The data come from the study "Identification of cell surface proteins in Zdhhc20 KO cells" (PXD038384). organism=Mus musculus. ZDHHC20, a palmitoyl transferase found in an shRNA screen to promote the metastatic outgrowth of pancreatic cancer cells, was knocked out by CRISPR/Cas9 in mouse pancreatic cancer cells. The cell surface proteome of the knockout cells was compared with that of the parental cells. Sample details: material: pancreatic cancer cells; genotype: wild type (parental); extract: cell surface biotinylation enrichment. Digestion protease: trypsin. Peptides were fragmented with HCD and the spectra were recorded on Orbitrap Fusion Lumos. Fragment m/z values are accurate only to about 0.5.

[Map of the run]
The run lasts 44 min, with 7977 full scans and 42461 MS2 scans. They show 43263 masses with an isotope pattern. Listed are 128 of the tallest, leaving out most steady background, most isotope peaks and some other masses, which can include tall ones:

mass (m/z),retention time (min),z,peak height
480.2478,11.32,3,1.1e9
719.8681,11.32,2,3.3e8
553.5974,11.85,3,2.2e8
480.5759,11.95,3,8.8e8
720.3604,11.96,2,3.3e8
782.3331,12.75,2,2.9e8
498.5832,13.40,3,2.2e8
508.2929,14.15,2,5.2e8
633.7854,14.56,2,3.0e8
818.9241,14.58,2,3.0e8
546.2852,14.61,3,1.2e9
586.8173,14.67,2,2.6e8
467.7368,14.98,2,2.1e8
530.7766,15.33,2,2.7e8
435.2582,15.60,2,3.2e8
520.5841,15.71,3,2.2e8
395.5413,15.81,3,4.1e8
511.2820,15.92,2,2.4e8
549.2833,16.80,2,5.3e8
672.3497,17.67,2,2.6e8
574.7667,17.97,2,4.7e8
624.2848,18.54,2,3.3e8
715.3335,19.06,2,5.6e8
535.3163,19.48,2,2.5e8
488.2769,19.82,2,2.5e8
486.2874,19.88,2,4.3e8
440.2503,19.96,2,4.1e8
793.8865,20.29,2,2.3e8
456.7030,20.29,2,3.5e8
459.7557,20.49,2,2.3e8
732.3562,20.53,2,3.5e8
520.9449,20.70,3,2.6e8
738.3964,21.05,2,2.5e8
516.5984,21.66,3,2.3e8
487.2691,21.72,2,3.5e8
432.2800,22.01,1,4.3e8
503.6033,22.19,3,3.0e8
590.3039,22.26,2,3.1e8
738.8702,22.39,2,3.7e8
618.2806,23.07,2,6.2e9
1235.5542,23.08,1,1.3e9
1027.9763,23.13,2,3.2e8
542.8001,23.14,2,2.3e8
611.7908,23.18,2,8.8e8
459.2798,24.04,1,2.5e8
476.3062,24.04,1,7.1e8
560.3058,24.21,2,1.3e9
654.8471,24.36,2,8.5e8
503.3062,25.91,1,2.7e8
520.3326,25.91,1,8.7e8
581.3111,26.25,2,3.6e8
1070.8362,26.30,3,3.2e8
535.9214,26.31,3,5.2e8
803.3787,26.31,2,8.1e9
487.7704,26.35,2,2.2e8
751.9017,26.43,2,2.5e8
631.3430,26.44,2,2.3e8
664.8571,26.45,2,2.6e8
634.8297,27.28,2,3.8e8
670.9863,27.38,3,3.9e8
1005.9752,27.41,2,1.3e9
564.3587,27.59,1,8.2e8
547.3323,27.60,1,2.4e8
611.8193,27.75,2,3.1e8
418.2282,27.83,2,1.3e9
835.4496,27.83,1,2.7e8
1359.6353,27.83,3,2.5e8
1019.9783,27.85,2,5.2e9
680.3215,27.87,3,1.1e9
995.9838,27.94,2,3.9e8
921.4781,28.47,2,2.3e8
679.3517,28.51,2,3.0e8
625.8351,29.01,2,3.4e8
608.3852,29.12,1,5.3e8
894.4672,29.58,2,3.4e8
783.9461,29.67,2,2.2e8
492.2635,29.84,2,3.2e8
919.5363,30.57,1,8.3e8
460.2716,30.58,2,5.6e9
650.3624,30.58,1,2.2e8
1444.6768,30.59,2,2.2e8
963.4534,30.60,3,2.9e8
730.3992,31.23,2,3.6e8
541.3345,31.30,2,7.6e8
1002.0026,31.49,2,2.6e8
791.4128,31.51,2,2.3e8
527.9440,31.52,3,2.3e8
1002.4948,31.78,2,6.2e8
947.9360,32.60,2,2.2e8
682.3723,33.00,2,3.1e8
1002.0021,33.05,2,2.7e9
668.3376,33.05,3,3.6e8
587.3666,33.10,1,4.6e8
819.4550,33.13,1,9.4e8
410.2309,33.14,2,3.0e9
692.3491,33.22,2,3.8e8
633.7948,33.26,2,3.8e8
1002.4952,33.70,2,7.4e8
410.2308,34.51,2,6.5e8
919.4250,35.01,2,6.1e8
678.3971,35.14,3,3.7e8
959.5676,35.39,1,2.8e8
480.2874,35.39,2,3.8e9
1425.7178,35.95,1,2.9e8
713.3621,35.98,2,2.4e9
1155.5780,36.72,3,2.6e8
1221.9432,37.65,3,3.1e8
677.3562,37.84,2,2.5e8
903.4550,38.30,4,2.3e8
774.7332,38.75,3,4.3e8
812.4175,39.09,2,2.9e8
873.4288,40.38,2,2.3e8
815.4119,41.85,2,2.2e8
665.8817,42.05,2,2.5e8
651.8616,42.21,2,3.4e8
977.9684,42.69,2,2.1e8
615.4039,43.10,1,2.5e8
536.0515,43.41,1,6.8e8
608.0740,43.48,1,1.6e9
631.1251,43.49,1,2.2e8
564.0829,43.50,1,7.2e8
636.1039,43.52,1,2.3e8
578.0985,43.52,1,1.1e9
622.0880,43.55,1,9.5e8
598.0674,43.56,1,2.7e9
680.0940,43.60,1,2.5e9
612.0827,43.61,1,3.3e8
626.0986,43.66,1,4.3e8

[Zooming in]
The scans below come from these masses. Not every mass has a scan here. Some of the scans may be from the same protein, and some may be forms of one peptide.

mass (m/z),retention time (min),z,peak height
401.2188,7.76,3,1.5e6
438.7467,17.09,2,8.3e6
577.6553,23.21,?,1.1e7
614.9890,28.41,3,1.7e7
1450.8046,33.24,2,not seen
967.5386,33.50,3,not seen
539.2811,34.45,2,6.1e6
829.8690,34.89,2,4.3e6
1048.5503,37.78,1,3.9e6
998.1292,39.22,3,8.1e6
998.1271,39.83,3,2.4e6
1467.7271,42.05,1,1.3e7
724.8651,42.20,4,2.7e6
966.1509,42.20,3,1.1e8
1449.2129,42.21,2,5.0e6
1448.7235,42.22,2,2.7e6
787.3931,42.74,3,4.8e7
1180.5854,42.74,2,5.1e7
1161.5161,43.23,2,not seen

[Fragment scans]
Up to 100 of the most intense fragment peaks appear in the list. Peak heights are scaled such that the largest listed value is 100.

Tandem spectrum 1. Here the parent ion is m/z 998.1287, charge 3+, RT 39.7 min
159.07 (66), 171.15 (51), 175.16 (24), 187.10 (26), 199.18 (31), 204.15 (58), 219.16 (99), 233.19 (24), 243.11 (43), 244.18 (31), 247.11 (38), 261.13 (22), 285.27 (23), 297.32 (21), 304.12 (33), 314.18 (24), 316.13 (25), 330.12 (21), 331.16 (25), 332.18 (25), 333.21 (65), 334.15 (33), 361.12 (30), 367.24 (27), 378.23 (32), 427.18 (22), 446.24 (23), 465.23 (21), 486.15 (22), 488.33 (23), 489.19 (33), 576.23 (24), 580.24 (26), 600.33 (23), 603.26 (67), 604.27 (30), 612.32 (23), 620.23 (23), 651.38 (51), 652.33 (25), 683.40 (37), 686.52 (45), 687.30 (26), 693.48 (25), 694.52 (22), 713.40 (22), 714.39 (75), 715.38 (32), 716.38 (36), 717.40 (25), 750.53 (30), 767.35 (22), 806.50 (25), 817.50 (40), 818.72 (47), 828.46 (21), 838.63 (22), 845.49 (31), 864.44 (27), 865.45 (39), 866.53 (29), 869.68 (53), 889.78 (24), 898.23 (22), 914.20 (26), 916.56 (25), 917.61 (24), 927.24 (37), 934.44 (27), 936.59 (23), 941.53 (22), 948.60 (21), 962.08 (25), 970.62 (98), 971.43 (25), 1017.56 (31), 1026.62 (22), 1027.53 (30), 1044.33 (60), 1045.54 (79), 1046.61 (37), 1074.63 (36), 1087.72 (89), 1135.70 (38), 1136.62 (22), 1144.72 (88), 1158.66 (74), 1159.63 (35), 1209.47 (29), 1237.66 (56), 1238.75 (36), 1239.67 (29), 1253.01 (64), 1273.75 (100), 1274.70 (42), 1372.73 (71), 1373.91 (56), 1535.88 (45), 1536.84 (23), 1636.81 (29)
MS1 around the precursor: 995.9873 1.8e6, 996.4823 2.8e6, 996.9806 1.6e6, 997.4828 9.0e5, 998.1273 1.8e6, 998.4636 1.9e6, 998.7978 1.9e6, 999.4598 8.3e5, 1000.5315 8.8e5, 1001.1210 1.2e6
Suggested sequence: DMGGQSENSFSDTTYVDISIRENIWK [almost certain]
From: Cadherin-17 (Cdh17, Q9R100)
Ions assigned:
159.07: imm. W
219.16: a2
247.11: b2
304.12: b3
316.13: y2-NH3
333.21: y2
361.12: b4
446.24: y3
489.19: b5
576.23: b6
580.24: y14 3+ or y9 2+
806.50: y20 3+
828.46: y6-NH3
845.49: y6
869.68: y14 2+
927.24: y15 2+
941.53: y7-NH3
970.62: y16 2+
1044.33: y17 2+
1045.54: y8
1046.61: y8 13C
1074.63: b20 2+
1087.72: y18 2+
1144.72: y19 2+
1158.66: y9
1159.63: y9 13C
1209.47: y20 2+
1253.01: y21 2+
1273.75: y10
1274.70: y10 13C
1372.73: y11
1535.88: y12
1536.84: y12 13C
1636.81: y13

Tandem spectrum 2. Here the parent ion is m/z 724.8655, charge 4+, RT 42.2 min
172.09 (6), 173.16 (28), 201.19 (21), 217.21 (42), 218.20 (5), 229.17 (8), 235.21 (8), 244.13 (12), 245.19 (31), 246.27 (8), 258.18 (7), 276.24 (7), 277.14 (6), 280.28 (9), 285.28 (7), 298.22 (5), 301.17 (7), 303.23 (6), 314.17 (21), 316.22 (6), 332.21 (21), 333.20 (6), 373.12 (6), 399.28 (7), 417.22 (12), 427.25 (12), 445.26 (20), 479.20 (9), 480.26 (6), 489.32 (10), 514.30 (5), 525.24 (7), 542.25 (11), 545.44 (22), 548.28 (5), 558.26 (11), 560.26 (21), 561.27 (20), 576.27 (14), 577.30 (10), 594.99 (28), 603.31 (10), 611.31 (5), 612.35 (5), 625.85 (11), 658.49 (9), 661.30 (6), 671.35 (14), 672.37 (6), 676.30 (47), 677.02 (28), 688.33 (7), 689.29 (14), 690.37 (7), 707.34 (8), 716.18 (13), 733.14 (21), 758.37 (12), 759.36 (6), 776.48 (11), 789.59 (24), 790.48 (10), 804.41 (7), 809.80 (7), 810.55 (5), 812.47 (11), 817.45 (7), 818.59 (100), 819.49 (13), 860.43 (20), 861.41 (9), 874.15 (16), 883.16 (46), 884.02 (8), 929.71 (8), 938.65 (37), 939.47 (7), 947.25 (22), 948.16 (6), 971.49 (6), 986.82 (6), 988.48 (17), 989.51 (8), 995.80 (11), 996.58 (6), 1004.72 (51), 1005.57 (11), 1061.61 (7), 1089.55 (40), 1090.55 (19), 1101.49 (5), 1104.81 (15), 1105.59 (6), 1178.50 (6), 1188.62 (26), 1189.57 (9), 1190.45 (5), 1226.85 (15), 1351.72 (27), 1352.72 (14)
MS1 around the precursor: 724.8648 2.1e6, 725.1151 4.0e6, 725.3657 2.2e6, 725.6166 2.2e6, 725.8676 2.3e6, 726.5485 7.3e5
Suggested sequence: LSPFPFSIDQEGNIYVTQALDREEK [almost certain]
From: Cadherin-17 (Cdh17, Q9R100)
Ions assigned:
173.16: a2
201.19: b2
258.18: y2-H2O
276.24: y2
298.22: b3
417.22: a4
427.25: b4-H2O
445.26: b4
514.30: a5
542.25: b5
545.44: y9 2+
561.27: y4
594.99: y10 2+
671.35: b6-H2O
672.37: b6-H2O 13C
676.30: y5
689.29: b6
690.37: b6 13C
733.14: y12 2+
758.37: b7-H2O
759.36: b7-H2O 13C
776.48: b7
818.59: y14 2+
860.43: y7
861.41: y7 13C
874.15: y15-H2O 2+
883.16: y15 2+
947.25: y16 2+
971.49: y8-NH3
988.48: y8
989.51: y8 13C
1004.72: y17 2+
1089.55: y9
1090.55: y9 13C
1104.81: y19 2+
1188.62: y10
1189.57: y10 13C
1226.85: y21 2+
1351.72: y11
1352.72: y11 13C

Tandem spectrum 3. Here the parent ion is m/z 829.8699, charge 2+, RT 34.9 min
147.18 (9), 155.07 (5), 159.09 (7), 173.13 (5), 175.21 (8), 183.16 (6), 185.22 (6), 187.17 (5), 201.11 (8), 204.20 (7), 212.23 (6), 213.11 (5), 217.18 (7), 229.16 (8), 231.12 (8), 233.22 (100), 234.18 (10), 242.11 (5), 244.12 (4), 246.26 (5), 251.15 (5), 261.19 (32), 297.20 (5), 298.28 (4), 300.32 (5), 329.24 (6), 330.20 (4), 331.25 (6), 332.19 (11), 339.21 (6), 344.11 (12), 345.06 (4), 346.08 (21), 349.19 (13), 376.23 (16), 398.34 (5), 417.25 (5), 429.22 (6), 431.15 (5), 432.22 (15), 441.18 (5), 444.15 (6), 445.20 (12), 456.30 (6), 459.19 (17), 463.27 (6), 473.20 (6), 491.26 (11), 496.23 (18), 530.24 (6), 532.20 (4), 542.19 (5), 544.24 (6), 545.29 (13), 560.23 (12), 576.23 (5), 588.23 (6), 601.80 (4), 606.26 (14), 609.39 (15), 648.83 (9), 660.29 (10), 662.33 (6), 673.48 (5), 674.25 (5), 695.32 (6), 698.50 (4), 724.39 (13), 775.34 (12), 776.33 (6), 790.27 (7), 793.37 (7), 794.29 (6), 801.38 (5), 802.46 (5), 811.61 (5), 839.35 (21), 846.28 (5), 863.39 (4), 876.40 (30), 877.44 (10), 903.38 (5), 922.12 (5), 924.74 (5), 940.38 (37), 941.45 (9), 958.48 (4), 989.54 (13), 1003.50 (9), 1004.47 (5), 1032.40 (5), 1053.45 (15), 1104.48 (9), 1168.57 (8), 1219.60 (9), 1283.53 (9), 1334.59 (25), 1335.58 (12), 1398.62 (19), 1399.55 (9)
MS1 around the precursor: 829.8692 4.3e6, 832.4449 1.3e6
Suggested sequence: FLDDDLTDDIM[+15.9949]CVK [almost certain]
From: Alpha-lactalbumin (LALBA, P00711, Bos taurus), a common contaminant
Ions assigned:
147.18: y1
229.16: y2-NH3
233.22: a2
246.26: y2
261.19: b2
331.25: y3-H2O
332.19: y3-NH3
349.19: y3
376.23: b3
463.27: a4
473.20: b4-H2O
491.26: b4
496.23: y4
588.23: b5-H2O
606.26: b5
609.39: y5
724.39: y6
802.46: b7-H2O
839.35: y7
940.38: y8
941.45: y8 13C
1032.40: b9-H2O
1053.45: y9
1168.57: y10
1283.53: y11
1398.62: y12
1399.55: y12 13C

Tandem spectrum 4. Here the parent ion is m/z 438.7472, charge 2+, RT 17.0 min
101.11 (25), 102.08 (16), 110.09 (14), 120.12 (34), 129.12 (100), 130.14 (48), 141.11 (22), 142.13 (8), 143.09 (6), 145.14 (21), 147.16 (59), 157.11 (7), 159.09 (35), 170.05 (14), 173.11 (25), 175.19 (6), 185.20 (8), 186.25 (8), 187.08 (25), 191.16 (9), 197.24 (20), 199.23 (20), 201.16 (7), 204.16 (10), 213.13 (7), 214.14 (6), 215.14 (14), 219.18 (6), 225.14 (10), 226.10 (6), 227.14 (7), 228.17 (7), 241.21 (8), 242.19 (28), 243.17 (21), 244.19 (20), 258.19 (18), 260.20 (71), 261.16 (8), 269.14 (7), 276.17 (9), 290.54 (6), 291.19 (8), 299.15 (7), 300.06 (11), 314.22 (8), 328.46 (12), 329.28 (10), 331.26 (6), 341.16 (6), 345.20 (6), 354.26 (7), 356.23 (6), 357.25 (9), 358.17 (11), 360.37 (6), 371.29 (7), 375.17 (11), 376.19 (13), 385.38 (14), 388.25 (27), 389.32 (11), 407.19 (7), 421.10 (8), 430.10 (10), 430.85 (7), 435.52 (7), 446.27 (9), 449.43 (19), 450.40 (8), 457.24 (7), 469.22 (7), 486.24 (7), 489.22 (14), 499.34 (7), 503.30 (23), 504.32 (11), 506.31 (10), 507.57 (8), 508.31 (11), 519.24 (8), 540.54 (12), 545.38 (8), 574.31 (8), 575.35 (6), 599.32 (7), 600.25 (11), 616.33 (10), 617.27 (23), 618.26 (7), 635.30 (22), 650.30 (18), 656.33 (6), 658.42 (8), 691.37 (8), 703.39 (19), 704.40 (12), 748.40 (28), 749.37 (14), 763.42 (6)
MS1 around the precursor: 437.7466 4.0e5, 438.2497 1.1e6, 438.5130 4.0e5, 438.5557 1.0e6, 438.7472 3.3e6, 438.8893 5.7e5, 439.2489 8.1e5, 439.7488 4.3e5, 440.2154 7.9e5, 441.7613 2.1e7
Suggested sequence: KLEMDLK [highly likely]
Ions assigned:
101.11: a1
129.12: y1-H2O
147.16: y1
225.14: b2-NH3
242.19: b2
260.20: y2
354.26: b3-NH3
357.25: y3-H2O
358.17: y3-NH3
371.29: b3
375.17: y3
489.22: y4-NH3
506.31: y4
599.32: b5-H2O
600.25: b5-NH3
617.27: b5
635.30: y5
748.40: y6
749.37: y6 13C

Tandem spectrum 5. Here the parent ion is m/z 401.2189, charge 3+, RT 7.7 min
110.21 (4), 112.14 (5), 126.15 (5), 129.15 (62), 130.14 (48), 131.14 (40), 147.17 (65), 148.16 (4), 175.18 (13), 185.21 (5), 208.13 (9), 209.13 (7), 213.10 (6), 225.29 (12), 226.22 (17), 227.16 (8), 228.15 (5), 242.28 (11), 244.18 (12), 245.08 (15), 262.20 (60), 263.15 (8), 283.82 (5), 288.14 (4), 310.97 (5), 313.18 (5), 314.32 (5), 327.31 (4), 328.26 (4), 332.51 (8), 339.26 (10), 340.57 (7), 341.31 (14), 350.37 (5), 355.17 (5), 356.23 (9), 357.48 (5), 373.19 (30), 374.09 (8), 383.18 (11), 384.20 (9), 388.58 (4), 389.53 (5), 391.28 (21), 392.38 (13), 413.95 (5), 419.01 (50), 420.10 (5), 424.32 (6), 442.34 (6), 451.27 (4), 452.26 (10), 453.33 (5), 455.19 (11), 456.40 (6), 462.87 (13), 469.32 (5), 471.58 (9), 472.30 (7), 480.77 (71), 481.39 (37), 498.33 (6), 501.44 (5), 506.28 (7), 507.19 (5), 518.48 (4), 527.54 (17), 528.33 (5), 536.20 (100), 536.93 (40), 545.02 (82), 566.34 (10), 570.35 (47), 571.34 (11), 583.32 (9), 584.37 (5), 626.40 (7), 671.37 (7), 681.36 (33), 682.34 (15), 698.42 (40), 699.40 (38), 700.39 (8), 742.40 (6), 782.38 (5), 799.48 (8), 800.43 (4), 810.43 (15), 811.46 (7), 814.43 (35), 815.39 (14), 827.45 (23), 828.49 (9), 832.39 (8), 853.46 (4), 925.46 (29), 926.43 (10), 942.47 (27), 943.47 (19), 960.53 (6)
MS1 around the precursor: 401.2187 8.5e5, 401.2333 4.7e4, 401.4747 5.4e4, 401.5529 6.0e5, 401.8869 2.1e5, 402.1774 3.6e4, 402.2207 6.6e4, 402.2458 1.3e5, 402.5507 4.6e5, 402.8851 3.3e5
Suggested sequence: QEEDKLAQLK [highly likely]
From: Coiled-coil domain containing 191 (Ccdc191, J3QQ27)
Ions assigned:
129.15: y1-H2O
147.17: y1
242.28: y2-H2O
442.34: y4-NH3
462.87: b8-H2O 2+
814.43: b7
942.47: b8
943.47: b8 13C

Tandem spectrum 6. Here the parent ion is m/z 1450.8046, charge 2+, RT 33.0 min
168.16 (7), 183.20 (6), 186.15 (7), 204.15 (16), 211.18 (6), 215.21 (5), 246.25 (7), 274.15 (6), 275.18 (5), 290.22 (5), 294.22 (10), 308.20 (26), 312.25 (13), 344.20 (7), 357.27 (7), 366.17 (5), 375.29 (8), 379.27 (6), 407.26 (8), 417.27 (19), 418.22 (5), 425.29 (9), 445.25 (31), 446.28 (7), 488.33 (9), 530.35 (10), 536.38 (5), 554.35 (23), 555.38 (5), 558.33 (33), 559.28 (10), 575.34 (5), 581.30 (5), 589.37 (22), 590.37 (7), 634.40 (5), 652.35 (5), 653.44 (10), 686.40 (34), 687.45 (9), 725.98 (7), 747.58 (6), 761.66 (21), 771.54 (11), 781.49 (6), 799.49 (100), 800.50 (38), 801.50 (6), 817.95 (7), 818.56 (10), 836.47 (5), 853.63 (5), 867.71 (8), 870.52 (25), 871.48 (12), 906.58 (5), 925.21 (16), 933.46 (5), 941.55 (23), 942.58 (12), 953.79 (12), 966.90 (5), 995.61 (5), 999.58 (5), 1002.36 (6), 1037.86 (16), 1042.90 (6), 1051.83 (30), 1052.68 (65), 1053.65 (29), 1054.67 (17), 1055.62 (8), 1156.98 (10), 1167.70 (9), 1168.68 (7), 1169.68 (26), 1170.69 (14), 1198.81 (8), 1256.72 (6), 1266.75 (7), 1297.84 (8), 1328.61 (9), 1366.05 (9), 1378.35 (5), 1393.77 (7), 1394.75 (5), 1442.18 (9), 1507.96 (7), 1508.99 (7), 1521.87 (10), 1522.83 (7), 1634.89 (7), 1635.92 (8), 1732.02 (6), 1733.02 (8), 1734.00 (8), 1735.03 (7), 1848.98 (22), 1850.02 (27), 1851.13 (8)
Suggested sequence: AVHHLQLAALDSHGAIVDGPVPITIEVK [almost certain]
From: Cadherin-17 (Cdh17, Q9R100)
Ions assigned:
246.25: y2
290.22: b3-H2O
308.20: b3
357.27: y3-H2O
375.29: y3
417.27: a4
445.25: b4
446.28: b4 13C
488.33: y4
530.35: a5
558.33: b5
559.28: b5 13C
589.37: y5
590.37: y5 13C
686.40: b6
687.45: b6 13C
761.66: b15 2+
771.54: a7
799.49: y7 or b7
853.63: b8-NH3
867.71: b17 2+
870.52: b8
871.48: b8 13C
925.21: b18 2+
941.55: b9
942.58: b9 13C
953.79: b19 2+
995.61: y9
1051.83: y21 2+ or b21 2+
1052.68: y10
1053.65: y10 13C
1054.67: b10
1055.62: b10 13C
1167.70: y11
1168.68: y11 13C
1169.68: b11
1170.69: b11 13C
1256.72: b12
1266.75: y12
1366.05: y26 2+
1393.77: b13
1394.75: b13 13C
1507.96: y15
1508.99: y15 13C
1521.87: b15
1522.83: b15 13C
1634.89: b16
1635.92: b16 13C
1732.02: y17
1733.02: y17 13C
1734.00: b17
1735.03: b17 13C
1848.98: b18
1850.02: b18 13C

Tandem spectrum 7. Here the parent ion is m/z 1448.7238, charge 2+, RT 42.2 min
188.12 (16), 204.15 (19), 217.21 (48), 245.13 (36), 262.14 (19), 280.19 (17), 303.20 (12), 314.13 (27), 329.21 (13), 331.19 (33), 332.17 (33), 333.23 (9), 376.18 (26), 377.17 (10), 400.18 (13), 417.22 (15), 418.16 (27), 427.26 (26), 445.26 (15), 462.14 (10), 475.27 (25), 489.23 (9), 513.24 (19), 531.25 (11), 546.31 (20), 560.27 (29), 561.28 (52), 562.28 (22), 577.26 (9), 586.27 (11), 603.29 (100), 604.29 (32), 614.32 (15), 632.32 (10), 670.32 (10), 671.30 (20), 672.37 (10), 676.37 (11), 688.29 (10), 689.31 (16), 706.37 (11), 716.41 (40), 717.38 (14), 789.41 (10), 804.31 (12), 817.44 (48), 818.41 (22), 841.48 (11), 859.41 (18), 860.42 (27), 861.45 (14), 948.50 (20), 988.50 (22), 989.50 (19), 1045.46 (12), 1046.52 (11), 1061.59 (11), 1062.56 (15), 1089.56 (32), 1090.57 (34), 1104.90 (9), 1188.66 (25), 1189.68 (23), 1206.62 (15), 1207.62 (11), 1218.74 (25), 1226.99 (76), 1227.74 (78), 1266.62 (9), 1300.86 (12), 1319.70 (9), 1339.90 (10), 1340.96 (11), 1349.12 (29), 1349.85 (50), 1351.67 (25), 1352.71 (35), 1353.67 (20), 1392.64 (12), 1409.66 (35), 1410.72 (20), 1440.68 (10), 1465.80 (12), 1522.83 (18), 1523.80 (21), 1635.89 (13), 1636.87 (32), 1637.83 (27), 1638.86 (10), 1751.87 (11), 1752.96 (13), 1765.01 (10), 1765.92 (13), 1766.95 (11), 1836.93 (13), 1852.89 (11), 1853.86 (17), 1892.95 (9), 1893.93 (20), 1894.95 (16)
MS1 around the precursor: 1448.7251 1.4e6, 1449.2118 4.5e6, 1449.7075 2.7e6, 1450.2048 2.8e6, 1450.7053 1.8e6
Same neutral mass as scan 2, at another charge and at about the same time. Shared peaks include scan 2's y4, y5, y7, y8, y9, y10, y11 and y21 2+.
Suggested sequence: LSPFPFSIDQEGNIYVTQALDREEK [almost certain]
From: Cadherin-17 (Cdh17, Q9R100)
Ions assigned:
280.19: b3-H2O
417.22: a4
427.26: b4-H2O
445.26: b4
561.28: y4
562.28: y4 13C
671.30: b6-H2O
672.37: b6-H2O 13C
676.37: y5
689.31: b6
789.41: y6
860.42: y7
988.50: y8
1089.56: y9
1188.66: y10
1189.68: y10 13C
1226.99: y21 2+
1351.67: y11
1635.89: y14
1765.01: y15
1765.92: y15 13C
1892.95: y16

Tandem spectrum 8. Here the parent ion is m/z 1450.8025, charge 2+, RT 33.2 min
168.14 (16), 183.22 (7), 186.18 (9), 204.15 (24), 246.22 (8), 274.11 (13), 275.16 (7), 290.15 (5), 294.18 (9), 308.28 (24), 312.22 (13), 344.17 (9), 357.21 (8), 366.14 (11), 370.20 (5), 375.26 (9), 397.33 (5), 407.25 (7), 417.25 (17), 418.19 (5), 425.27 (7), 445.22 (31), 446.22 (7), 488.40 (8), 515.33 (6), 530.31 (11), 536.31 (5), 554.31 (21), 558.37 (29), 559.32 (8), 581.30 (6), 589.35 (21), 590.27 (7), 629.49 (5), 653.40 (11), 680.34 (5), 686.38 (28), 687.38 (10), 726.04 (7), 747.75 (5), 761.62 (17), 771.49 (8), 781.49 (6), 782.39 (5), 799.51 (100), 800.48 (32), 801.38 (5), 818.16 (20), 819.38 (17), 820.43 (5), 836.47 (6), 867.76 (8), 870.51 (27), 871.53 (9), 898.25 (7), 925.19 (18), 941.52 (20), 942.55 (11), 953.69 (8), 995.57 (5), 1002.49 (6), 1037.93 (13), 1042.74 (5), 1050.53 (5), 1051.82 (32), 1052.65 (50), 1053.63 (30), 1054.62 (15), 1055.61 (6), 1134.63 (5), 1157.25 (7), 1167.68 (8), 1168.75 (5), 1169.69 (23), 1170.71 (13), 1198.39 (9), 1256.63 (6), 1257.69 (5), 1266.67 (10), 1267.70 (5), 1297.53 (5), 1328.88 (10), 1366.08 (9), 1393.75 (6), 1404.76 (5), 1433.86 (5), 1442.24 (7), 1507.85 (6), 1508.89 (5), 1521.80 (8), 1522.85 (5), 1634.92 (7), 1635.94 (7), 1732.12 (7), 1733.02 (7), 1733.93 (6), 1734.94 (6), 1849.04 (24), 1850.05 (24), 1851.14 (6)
Same precursor as scan 6 and at about the same time. Recurring here: scan 6's y5, y9, y10, y11, y12, y15, y17 and y26 2+.
Suggested sequence: AVHHLQLAALDSHGAIVDGPVPITIEVK [almost certain]
From: Cadherin-17 (Cdh17, Q9R100)
Ions assigned:
246.22: y2
290.15: b3-H2O
308.28: b3
357.21: y3-H2O
375.26: y3
417.25: a4
445.22: b4
446.22: b4 13C
488.40: y4
530.31: a5
558.37: b5
559.32: b5 13C
589.35: y5
590.27: y5 13C
686.38: b6
687.38: b6 13C
761.62: b15 2+
771.49: a7
799.51: y7 or b7
818.16: b16 2+
867.76: b17 2+
870.51: b8
871.53: b8 13C
925.19: b18 2+
941.52: b9
942.55: b9 13C
995.57: y9
1051.82: y21 2+ or b21 2+
1052.65: y10
1053.63: y10 13C
1054.62: b10
1055.61: b10 13C
1167.68: y11
1168.75: y11 13C
1169.69: b11
1170.71: b11 13C
1256.63: b12
1257.69: b12 13C
1266.67: y12
1267.70: y12 13C
1366.08: y26 2+
1393.75: b13
1507.85: y15
1508.89: y15 13C
1521.80: b15
1522.85: b15 13C
1634.92: b16
1635.94: b16 13C
1732.12: y17
1733.02: y17 13C
1733.93: b17
1734.94: b17 13C
1849.04: b18
1850.05: b18 13C

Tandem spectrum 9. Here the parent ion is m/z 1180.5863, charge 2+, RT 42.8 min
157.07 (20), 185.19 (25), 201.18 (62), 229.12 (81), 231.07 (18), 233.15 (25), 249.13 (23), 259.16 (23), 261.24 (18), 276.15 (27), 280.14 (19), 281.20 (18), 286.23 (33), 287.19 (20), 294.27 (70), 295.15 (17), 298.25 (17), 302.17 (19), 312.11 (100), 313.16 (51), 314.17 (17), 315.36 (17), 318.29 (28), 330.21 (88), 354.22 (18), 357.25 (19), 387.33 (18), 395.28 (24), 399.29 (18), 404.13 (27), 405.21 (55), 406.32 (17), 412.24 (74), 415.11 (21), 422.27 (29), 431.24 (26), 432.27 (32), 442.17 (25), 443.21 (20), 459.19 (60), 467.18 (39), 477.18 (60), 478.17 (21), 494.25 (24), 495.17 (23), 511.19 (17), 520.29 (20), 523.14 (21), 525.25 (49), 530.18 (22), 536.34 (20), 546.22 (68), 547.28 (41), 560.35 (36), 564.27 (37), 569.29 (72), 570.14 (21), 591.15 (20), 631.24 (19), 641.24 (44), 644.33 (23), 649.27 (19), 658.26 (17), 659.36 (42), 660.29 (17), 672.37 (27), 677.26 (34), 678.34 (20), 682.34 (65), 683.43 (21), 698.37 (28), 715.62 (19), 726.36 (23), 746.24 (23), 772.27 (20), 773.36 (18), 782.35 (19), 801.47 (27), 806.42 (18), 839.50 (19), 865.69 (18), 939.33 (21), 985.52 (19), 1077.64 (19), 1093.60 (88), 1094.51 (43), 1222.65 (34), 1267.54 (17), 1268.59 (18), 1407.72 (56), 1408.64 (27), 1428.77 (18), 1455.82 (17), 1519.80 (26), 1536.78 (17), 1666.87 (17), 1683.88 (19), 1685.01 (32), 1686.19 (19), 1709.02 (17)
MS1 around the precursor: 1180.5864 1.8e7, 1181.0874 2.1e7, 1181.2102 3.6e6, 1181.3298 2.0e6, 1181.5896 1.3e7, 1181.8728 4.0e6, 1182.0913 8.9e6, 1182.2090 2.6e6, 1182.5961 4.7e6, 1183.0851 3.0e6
Suggested sequence: PMTFSIFEGQEPSQVIFQFK [almost certain]
From: Cadherin-17 (Cdh17, Q9R100)
Ions assigned:
201.18: a2
229.12: b2
276.15: y2-H2O
294.27: y2
302.17: a3
312.11: b3-H2O
330.21: b3
404.13: y3-H2O
405.21: y3-NH3
406.32: y3-NH3 13C
422.27: y3
459.19: b4-H2O
477.18: b4
478.17: b4 13C
536.34: a5
546.22: b5-H2O
564.27: b5
569.29: y4
570.14: y4 13C
649.27: a6
659.36: b6-H2O
660.29: b6-H2O 13C
677.26: b6
678.34: b6 13C
682.34: y5
683.43: y5 13C
806.42: b7-H2O
1093.60: y9
1094.51: y9 13C
1222.65: y10
1267.54: b11
1407.72: y12
1408.64: y12 13C
1536.78: y13
1683.88: y14

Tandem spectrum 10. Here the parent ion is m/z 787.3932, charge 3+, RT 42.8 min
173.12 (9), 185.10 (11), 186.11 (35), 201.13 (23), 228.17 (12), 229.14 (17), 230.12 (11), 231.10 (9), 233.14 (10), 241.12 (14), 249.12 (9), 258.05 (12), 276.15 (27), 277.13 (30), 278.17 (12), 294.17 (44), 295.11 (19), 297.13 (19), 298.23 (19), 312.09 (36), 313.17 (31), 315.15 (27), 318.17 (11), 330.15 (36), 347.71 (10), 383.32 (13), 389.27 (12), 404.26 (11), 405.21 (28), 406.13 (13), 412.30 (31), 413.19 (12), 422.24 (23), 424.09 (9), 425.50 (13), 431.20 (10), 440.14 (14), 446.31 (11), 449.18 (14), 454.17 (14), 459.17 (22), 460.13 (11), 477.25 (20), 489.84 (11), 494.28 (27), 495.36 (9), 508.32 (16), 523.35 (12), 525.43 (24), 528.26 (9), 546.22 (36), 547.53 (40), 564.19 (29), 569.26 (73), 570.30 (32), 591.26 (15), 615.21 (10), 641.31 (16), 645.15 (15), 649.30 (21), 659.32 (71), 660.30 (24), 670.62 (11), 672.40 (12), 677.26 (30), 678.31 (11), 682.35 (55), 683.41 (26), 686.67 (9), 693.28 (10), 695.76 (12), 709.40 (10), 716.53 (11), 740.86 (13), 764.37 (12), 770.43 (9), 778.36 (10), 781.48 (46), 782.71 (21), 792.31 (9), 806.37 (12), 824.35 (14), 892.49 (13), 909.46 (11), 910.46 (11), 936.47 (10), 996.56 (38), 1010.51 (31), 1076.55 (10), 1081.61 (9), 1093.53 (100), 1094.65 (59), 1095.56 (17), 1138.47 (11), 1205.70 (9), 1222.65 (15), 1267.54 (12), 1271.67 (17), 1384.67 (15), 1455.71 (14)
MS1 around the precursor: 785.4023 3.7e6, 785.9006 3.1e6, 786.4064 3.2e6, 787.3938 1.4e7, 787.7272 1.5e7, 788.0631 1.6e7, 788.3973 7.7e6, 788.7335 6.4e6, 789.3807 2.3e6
The same neutral mass as scan 9, at another charge and at about the same time. Recurring here: that scan's b6, b11, y2, y3, y4, y5, y9 and y10.
Suggested sequence: PMTFSIFEGQEPSQVIFQFK [almost certain]
From: Cadherin-17 (Cdh17, Q9R100)
Ions assigned:
201.13: a2
229.14: b2
276.15: y2-H2O
277.13: y2-NH3
294.17: y2
312.09: b3-H2O
330.15: b3
405.21: y3-NH3
422.24: y3
449.18: a4
459.17: b4-H2O
477.25: b4
546.22: b5-H2O
547.53: y9 2+
564.19: b5
569.26: y4
570.30: y4 13C
649.30: a6
659.32: b6-H2O
660.30: b6-H2O 13C
677.26: b6
678.31: b6 13C
682.35: y5
683.41: y5 13C
764.37: y6-NH3
781.48: y6
806.37: b7-H2O
824.35: b7
892.49: y7-NH3
909.46: y7
996.56: y8
1010.51: b9
1076.55: y9-NH3
1093.53: y9
1094.65: y9 13C
1138.47: b10
1222.65: y10
1267.54: b11

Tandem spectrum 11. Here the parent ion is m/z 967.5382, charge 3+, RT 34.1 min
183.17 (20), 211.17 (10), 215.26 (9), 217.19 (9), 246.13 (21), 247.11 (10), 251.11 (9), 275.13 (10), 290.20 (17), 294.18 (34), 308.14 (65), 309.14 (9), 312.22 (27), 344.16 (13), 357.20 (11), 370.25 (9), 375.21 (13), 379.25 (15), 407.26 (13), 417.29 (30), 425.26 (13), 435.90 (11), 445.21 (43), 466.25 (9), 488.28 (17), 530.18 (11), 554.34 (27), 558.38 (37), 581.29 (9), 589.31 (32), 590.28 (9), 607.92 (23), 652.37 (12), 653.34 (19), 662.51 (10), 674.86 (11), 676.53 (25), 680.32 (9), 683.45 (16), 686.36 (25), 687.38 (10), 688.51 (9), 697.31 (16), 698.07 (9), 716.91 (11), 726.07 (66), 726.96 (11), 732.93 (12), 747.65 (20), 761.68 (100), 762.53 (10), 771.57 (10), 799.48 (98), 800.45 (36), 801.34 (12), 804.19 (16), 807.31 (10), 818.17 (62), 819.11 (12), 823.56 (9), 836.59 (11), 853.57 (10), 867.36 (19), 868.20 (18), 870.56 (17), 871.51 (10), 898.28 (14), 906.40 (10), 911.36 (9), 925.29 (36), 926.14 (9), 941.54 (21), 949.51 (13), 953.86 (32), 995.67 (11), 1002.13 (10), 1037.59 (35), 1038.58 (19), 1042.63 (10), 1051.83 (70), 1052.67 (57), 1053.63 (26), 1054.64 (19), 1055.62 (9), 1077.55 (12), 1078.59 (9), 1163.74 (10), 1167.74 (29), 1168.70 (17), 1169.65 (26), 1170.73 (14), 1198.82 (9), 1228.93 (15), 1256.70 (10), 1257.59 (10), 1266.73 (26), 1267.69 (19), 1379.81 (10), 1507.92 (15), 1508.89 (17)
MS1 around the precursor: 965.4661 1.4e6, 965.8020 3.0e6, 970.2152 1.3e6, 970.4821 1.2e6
The same neutral mass as scan 6, in a different charge state. Recurring here: scan 6's y3, y4, y5, y9, y10, y11, y12 and y15.
Suggested sequence: AVHHLQLAALDSHGAIVDGPVPITIEVK [almost certain]
From: Cadherin-17 (Cdh17, Q9R100)
Ions assigned:
246.13: y2
290.20: b3-H2O
308.14: b3
357.20: y3-H2O
375.21: y3
435.90: b8 2+
445.21: b4
488.28: y4
558.38: b5
589.31: y5
590.28: y5 13C
686.36: b6
687.38: b6 13C
716.91: b14-H2O 2+ or y14-H2O 2+
726.07: y14 2+ or b14 2+
761.68: b15 2+
799.48: y7 or b7
818.17: b16 2+
870.56: b8
871.51: b8 13C
925.29: b18 2+
941.54: b9
953.86: b19 2+
995.67: y9
1002.13: b20 2+
1037.59: b10-NH3
1038.58: b10-NH3 13C
1042.63: b21-H2O 2+ or y21-H2O 2+
1051.83: y21 2+ or b21 2+
1052.67: y10
1053.63: y10 13C
1167.74: y11
1168.70: y11 13C
1169.65: b11
1170.73: b11 13C
1228.93: y24 2+
1256.70: b12
1266.73: y12
1267.69: y12 13C
1379.81: y13
1507.92: y15
1508.89: y15 13C

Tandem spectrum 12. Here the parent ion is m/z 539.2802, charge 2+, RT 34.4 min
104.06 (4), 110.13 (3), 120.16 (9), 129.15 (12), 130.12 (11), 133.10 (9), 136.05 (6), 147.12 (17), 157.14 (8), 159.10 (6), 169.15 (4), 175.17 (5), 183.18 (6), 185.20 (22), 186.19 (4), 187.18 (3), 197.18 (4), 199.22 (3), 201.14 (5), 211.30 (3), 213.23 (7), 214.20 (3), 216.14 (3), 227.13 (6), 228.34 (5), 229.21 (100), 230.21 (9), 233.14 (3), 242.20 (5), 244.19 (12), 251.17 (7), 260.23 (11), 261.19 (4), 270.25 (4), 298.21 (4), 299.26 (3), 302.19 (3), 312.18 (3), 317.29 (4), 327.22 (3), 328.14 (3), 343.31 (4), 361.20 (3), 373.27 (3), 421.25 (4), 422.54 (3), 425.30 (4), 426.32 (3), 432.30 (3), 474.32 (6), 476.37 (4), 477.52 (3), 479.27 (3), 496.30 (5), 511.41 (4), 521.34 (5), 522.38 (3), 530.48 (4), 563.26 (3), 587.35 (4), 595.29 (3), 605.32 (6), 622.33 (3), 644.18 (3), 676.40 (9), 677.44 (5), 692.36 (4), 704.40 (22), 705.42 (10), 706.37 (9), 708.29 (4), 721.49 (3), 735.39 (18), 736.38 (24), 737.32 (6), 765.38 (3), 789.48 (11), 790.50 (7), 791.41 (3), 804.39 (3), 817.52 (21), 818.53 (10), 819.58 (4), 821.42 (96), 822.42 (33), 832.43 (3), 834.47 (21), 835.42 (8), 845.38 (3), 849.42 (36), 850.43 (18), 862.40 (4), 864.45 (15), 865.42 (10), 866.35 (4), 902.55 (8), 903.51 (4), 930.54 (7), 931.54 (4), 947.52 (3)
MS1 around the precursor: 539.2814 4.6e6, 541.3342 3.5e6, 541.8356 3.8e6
Suggested sequence: no confident match

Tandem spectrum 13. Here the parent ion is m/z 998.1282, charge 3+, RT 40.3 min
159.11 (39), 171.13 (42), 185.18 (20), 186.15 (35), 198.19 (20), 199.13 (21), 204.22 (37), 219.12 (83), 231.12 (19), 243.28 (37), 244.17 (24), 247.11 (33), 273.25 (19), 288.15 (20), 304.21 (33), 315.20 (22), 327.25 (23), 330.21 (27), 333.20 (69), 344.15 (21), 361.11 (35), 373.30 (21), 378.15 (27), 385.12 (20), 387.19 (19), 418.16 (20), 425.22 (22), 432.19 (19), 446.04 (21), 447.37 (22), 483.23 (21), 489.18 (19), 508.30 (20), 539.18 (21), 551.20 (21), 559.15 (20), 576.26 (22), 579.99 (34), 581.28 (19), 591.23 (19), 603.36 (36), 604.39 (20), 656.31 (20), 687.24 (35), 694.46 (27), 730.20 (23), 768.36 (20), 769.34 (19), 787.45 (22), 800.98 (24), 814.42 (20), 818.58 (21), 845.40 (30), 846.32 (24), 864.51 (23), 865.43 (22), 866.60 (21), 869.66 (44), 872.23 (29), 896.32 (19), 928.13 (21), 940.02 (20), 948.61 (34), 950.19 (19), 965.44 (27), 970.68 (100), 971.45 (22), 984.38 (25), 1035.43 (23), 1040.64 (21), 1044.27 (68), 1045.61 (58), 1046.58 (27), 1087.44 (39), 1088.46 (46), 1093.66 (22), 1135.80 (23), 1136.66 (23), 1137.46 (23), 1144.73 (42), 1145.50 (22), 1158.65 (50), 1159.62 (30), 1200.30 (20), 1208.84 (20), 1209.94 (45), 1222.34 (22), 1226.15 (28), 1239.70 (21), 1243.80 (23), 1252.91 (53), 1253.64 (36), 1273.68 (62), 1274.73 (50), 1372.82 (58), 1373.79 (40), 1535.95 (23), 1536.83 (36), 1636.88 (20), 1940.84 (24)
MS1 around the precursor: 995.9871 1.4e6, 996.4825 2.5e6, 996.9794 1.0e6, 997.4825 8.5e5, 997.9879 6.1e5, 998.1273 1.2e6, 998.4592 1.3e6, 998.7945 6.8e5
Same precursor as scan 1. The peaks in common include that scan's y12, y13, y14 2+, y16 2+, y17 2+, y18 2+, y19 2+ and y21 2+.
Suggested sequence: DMGGQSENSFSDTTYVDISIRENIWK [almost certain]
From: Cadherin-17 (Cdh17, Q9R100)
Ions assigned:
159.11: imm. W
219.12: a2
247.11: b2
304.21: b3
315.20: y2-H2O
333.20: y2
361.11: b4
489.18: b5
559.15: b6-NH3
576.26: b6
579.99: y14 3+ or y9 2+
845.40: y6
869.66: y14 2+
965.44: b18-H2O 2+
970.68: y16 2+
1035.43: b10-H2O
1044.27: y17 2+
1045.61: y8
1046.58: y8 13C
1087.44: y18 2+
1144.73: y19 2+
1158.65: y9
1159.62: y9 13C
1243.80: y21-H2O 2+
1252.91: y21 2+
1273.68: y10
1274.73: y10 13C
1372.82: y11
1535.95: y12
1636.88: y13

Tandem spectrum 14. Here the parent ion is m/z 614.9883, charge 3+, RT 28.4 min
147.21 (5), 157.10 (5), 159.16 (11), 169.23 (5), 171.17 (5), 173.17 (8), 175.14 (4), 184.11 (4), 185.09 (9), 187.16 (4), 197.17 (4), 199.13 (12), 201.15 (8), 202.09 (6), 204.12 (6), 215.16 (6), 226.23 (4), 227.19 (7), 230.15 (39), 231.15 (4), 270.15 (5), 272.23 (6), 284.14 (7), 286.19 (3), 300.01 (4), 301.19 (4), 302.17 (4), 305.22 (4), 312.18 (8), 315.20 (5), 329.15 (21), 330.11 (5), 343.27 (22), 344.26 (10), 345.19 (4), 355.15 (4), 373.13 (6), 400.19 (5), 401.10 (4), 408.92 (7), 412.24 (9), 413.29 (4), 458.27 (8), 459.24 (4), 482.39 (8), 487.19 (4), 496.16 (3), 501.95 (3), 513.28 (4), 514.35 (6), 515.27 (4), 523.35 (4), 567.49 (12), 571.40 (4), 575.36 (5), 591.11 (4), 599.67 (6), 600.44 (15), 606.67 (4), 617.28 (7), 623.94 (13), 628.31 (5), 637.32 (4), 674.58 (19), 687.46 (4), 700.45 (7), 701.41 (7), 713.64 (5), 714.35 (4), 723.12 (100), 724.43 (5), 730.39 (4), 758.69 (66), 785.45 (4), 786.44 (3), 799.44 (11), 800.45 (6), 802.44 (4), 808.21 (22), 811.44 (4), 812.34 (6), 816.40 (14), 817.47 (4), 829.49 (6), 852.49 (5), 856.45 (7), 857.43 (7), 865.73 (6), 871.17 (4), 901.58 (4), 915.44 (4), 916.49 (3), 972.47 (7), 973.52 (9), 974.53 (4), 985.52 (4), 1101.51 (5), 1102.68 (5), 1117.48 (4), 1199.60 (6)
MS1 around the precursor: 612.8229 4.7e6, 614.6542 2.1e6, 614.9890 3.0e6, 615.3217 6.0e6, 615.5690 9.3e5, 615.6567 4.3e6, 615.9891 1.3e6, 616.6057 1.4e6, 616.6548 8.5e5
Suggested sequence: TGAISLTPEGSQELDPVK with an M+1 precursor [about even]; else TGAISLTPEGSQ[+0.9840]ELDPVK [less likely]
Deamidation and a 13C precursor both add about 1 Da.
From: Cadherin-17 (Cdh17, Q9R100)
Ions assigned (top candidate):
147.21: y1
159.16: b2
230.15: b3
343.27: y3 or b4
412.24: b5-H2O
458.27: y4
571.40: y5
700.45: y6
811.44: y7-NH3
852.49: b9-H2O
915.44: y8
972.47: y9
1101.51: y10

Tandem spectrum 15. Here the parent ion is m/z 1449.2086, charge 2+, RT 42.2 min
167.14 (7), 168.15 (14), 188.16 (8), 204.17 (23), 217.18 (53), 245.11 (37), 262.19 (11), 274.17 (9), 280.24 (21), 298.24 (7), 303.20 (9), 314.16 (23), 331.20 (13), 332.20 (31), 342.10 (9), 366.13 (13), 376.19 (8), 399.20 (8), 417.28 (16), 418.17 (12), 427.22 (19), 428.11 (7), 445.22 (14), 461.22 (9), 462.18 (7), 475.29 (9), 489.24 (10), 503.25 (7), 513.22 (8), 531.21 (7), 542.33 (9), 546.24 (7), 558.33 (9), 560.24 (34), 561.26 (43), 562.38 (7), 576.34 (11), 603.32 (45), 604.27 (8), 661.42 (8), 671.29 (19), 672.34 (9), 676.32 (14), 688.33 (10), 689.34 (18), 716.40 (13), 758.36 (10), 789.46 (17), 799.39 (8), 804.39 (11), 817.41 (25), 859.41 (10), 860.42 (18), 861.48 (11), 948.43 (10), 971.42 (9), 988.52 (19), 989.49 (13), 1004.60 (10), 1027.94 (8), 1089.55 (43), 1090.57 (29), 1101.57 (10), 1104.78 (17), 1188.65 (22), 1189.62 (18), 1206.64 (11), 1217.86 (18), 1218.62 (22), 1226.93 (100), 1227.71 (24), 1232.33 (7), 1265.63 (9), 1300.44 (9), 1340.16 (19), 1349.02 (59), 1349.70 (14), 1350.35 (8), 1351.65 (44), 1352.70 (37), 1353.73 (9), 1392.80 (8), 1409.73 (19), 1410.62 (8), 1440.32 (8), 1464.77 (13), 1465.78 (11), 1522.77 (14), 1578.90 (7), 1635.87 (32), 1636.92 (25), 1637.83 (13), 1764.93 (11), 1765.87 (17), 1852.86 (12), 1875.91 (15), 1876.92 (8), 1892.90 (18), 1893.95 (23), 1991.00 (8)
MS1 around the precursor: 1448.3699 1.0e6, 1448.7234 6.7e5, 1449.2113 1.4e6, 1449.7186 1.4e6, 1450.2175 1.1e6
Compared with scan 7, this peptide measures about 0.97 Da heavier. The peaks in common include scan 7's y7, y8, y9, y10, y11, y14, y15 and y21 2+.
Suggested sequence: LSPFPFSIDQ[+0.9840]EGNIYVTQALDREEK [about even]; else LSPFPFSIDQEGN[+0.9840]IYVTQALDREEK [less likely]; else LSPFPFSIDQEGNIYVTQ[+0.9840]ALDREEK [less likely]
The peaks do not settle the modification site.
From: Cadherin-17 (Cdh17, Q9R100)
Ions assigned (top candidate):
280.24: b3-H2O
298.24: b3
417.28: a4
427.22: b4-H2O
428.11: b4-H2O 13C
445.22: b4
542.33: b5
561.26: y4
562.38: y4 13C
661.42: a6
671.29: b6-H2O
672.34: b6-H2O 13C
676.32: y5
689.34: b6
758.36: b7-H2O
789.46: y6
860.42: y7
971.42: y8-NH3
988.52: y8
989.49: y8 13C
1004.60: b9
1089.55: y9
1090.57: y9 13C
1188.65: y10
1189.62: y10 13C
1226.93: y21 2+
1349.02: y23 2+
1351.65: y11
1352.70: y11 13C
1392.80: y24 2+
1440.32: precursor-H2O 2+
1464.77: y12
1465.78: y12 13C
1578.90: y13
1635.87: y14
1636.92: y14 13C
1764.93: y15
1875.91: y16-H2O
1892.90: b17-NH3
1893.95: y16
1991.00: y17-H2O

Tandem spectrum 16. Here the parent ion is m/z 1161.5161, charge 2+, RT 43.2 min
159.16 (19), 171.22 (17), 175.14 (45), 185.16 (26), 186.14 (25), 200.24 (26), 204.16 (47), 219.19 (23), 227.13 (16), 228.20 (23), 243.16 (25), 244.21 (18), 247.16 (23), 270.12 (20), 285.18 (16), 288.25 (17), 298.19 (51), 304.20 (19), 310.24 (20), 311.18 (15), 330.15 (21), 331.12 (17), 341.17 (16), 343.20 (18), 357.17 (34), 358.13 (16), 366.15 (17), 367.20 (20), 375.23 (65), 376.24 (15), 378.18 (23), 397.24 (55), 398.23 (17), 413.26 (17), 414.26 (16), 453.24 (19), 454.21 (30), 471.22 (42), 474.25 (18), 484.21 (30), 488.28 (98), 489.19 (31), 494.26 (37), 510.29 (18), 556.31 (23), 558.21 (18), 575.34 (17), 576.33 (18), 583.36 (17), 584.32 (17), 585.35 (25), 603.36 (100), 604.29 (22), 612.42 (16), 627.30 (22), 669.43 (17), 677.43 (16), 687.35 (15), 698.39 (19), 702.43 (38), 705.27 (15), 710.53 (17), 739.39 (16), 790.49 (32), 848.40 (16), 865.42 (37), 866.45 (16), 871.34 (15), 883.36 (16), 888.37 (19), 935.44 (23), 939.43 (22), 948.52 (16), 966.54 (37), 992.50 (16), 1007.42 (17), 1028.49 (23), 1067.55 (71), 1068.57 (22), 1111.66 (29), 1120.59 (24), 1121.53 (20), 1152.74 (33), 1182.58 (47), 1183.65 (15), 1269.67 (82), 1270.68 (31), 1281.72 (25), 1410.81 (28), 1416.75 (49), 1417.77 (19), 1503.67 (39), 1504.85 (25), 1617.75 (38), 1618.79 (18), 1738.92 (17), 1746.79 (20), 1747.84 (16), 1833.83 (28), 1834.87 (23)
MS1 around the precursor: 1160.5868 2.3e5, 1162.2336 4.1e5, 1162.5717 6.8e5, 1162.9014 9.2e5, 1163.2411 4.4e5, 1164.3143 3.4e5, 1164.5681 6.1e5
Relative to scan 13, this peptide measures about 670.35 Da lighter. Recurring here: that scan's b2, b3 and b6. Shifted by that mass: scan 13's y6 to 175.14 (y1 here), y8 to 375.23 (y3 here), y9 to 488.28 (y4 here), y10 to 603.36 (y5 here), y11 to 702.43 (y6 here).
Suggested sequence: DMGGQSENSFSDTTYVDISIR [almost certain]
From: Cadherin-17 (Cdh17, Q9R100)
Ions assigned:
175.14: y1
219.19: a2
247.16: b2
270.12: y2-H2O
288.25: y2
304.20: b3
343.20: b4-H2O
375.23: y3
376.24: y3 13C
488.28: y4
558.21: b6-H2O
576.33: b6
585.35: y5-H2O
603.36: y5
604.29: y5 13C
702.43: y6
705.27: b7
865.42: y7
866.45: y7 13C
888.37: b9-H2O
948.52: y8-H2O
966.54: y8
1067.55: y9
1068.57: y9 13C
1152.74: precursor-H2O 2+
1182.58: y10
1183.65: y10 13C
1269.67: y11
1270.68: y11 13C
1416.75: y12
1417.77: y12 13C
1503.67: y13
1504.85: y13 13C
1617.75: y14
1618.79: y14 13C
1746.79: y15
1747.84: y15 13C
1833.83: y16
1834.87: y16 13C

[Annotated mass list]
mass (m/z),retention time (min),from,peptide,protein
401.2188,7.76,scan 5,QEEDKLAQLK,Ccdc191
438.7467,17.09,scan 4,KLEMDLK,-
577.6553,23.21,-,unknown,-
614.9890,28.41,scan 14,TGAISLTPEGSQELDPVK with an M+1 precursor (uncertain),Cdh17
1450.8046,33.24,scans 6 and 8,AVHHLQLAALDSHGAIVDGPVPITIEVK,Cdh17
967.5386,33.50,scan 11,AVHHLQLAALDSHGAIVDGPVPITIEVK,Cdh17
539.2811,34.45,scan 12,unknown,-
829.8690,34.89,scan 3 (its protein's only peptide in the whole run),FLDDDLTDDIM[+15.9949]CVK,"LALBA of Bos taurus, a contaminant (rests on one peptide)"
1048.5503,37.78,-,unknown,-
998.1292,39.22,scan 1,DMGGQSENSFSDTTYVDISIRENIWK,Cdh17
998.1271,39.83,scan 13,DMGGQSENSFSDTTYVDISIRENIWK,Cdh17
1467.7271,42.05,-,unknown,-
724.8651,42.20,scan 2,LSPFPFSIDQEGNIYVTQALDREEK,Cdh17
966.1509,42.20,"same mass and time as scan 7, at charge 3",LSPFPFSIDQEGNIYVTQALDREEK,Cdh17
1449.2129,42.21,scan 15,LSPFPFSIDQ[+0.9840]EGNIYVTQALDREEK (site uncertain),Cdh17
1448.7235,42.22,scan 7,LSPFPFSIDQEGNIYVTQALDREEK,Cdh17
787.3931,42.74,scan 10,PMTFSIFEGQEPSQVIFQFK,Cdh17
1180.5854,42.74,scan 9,PMTFSIFEGQEPSQVIFQFK,Cdh17
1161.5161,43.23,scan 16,DMGGQSENSFSDTTYVDISIR,Cdh17

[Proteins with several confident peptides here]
- Scans 1, 2, 6, 7, 8, 9, 10, 11, 13, 14, 15 and 16: 6 peptides of Cadherin-17 (Cdh17, Q9R100). These scans cover residues 32-51, 89-116, 185-202, 214-239 and 278-302 of its 827 residues.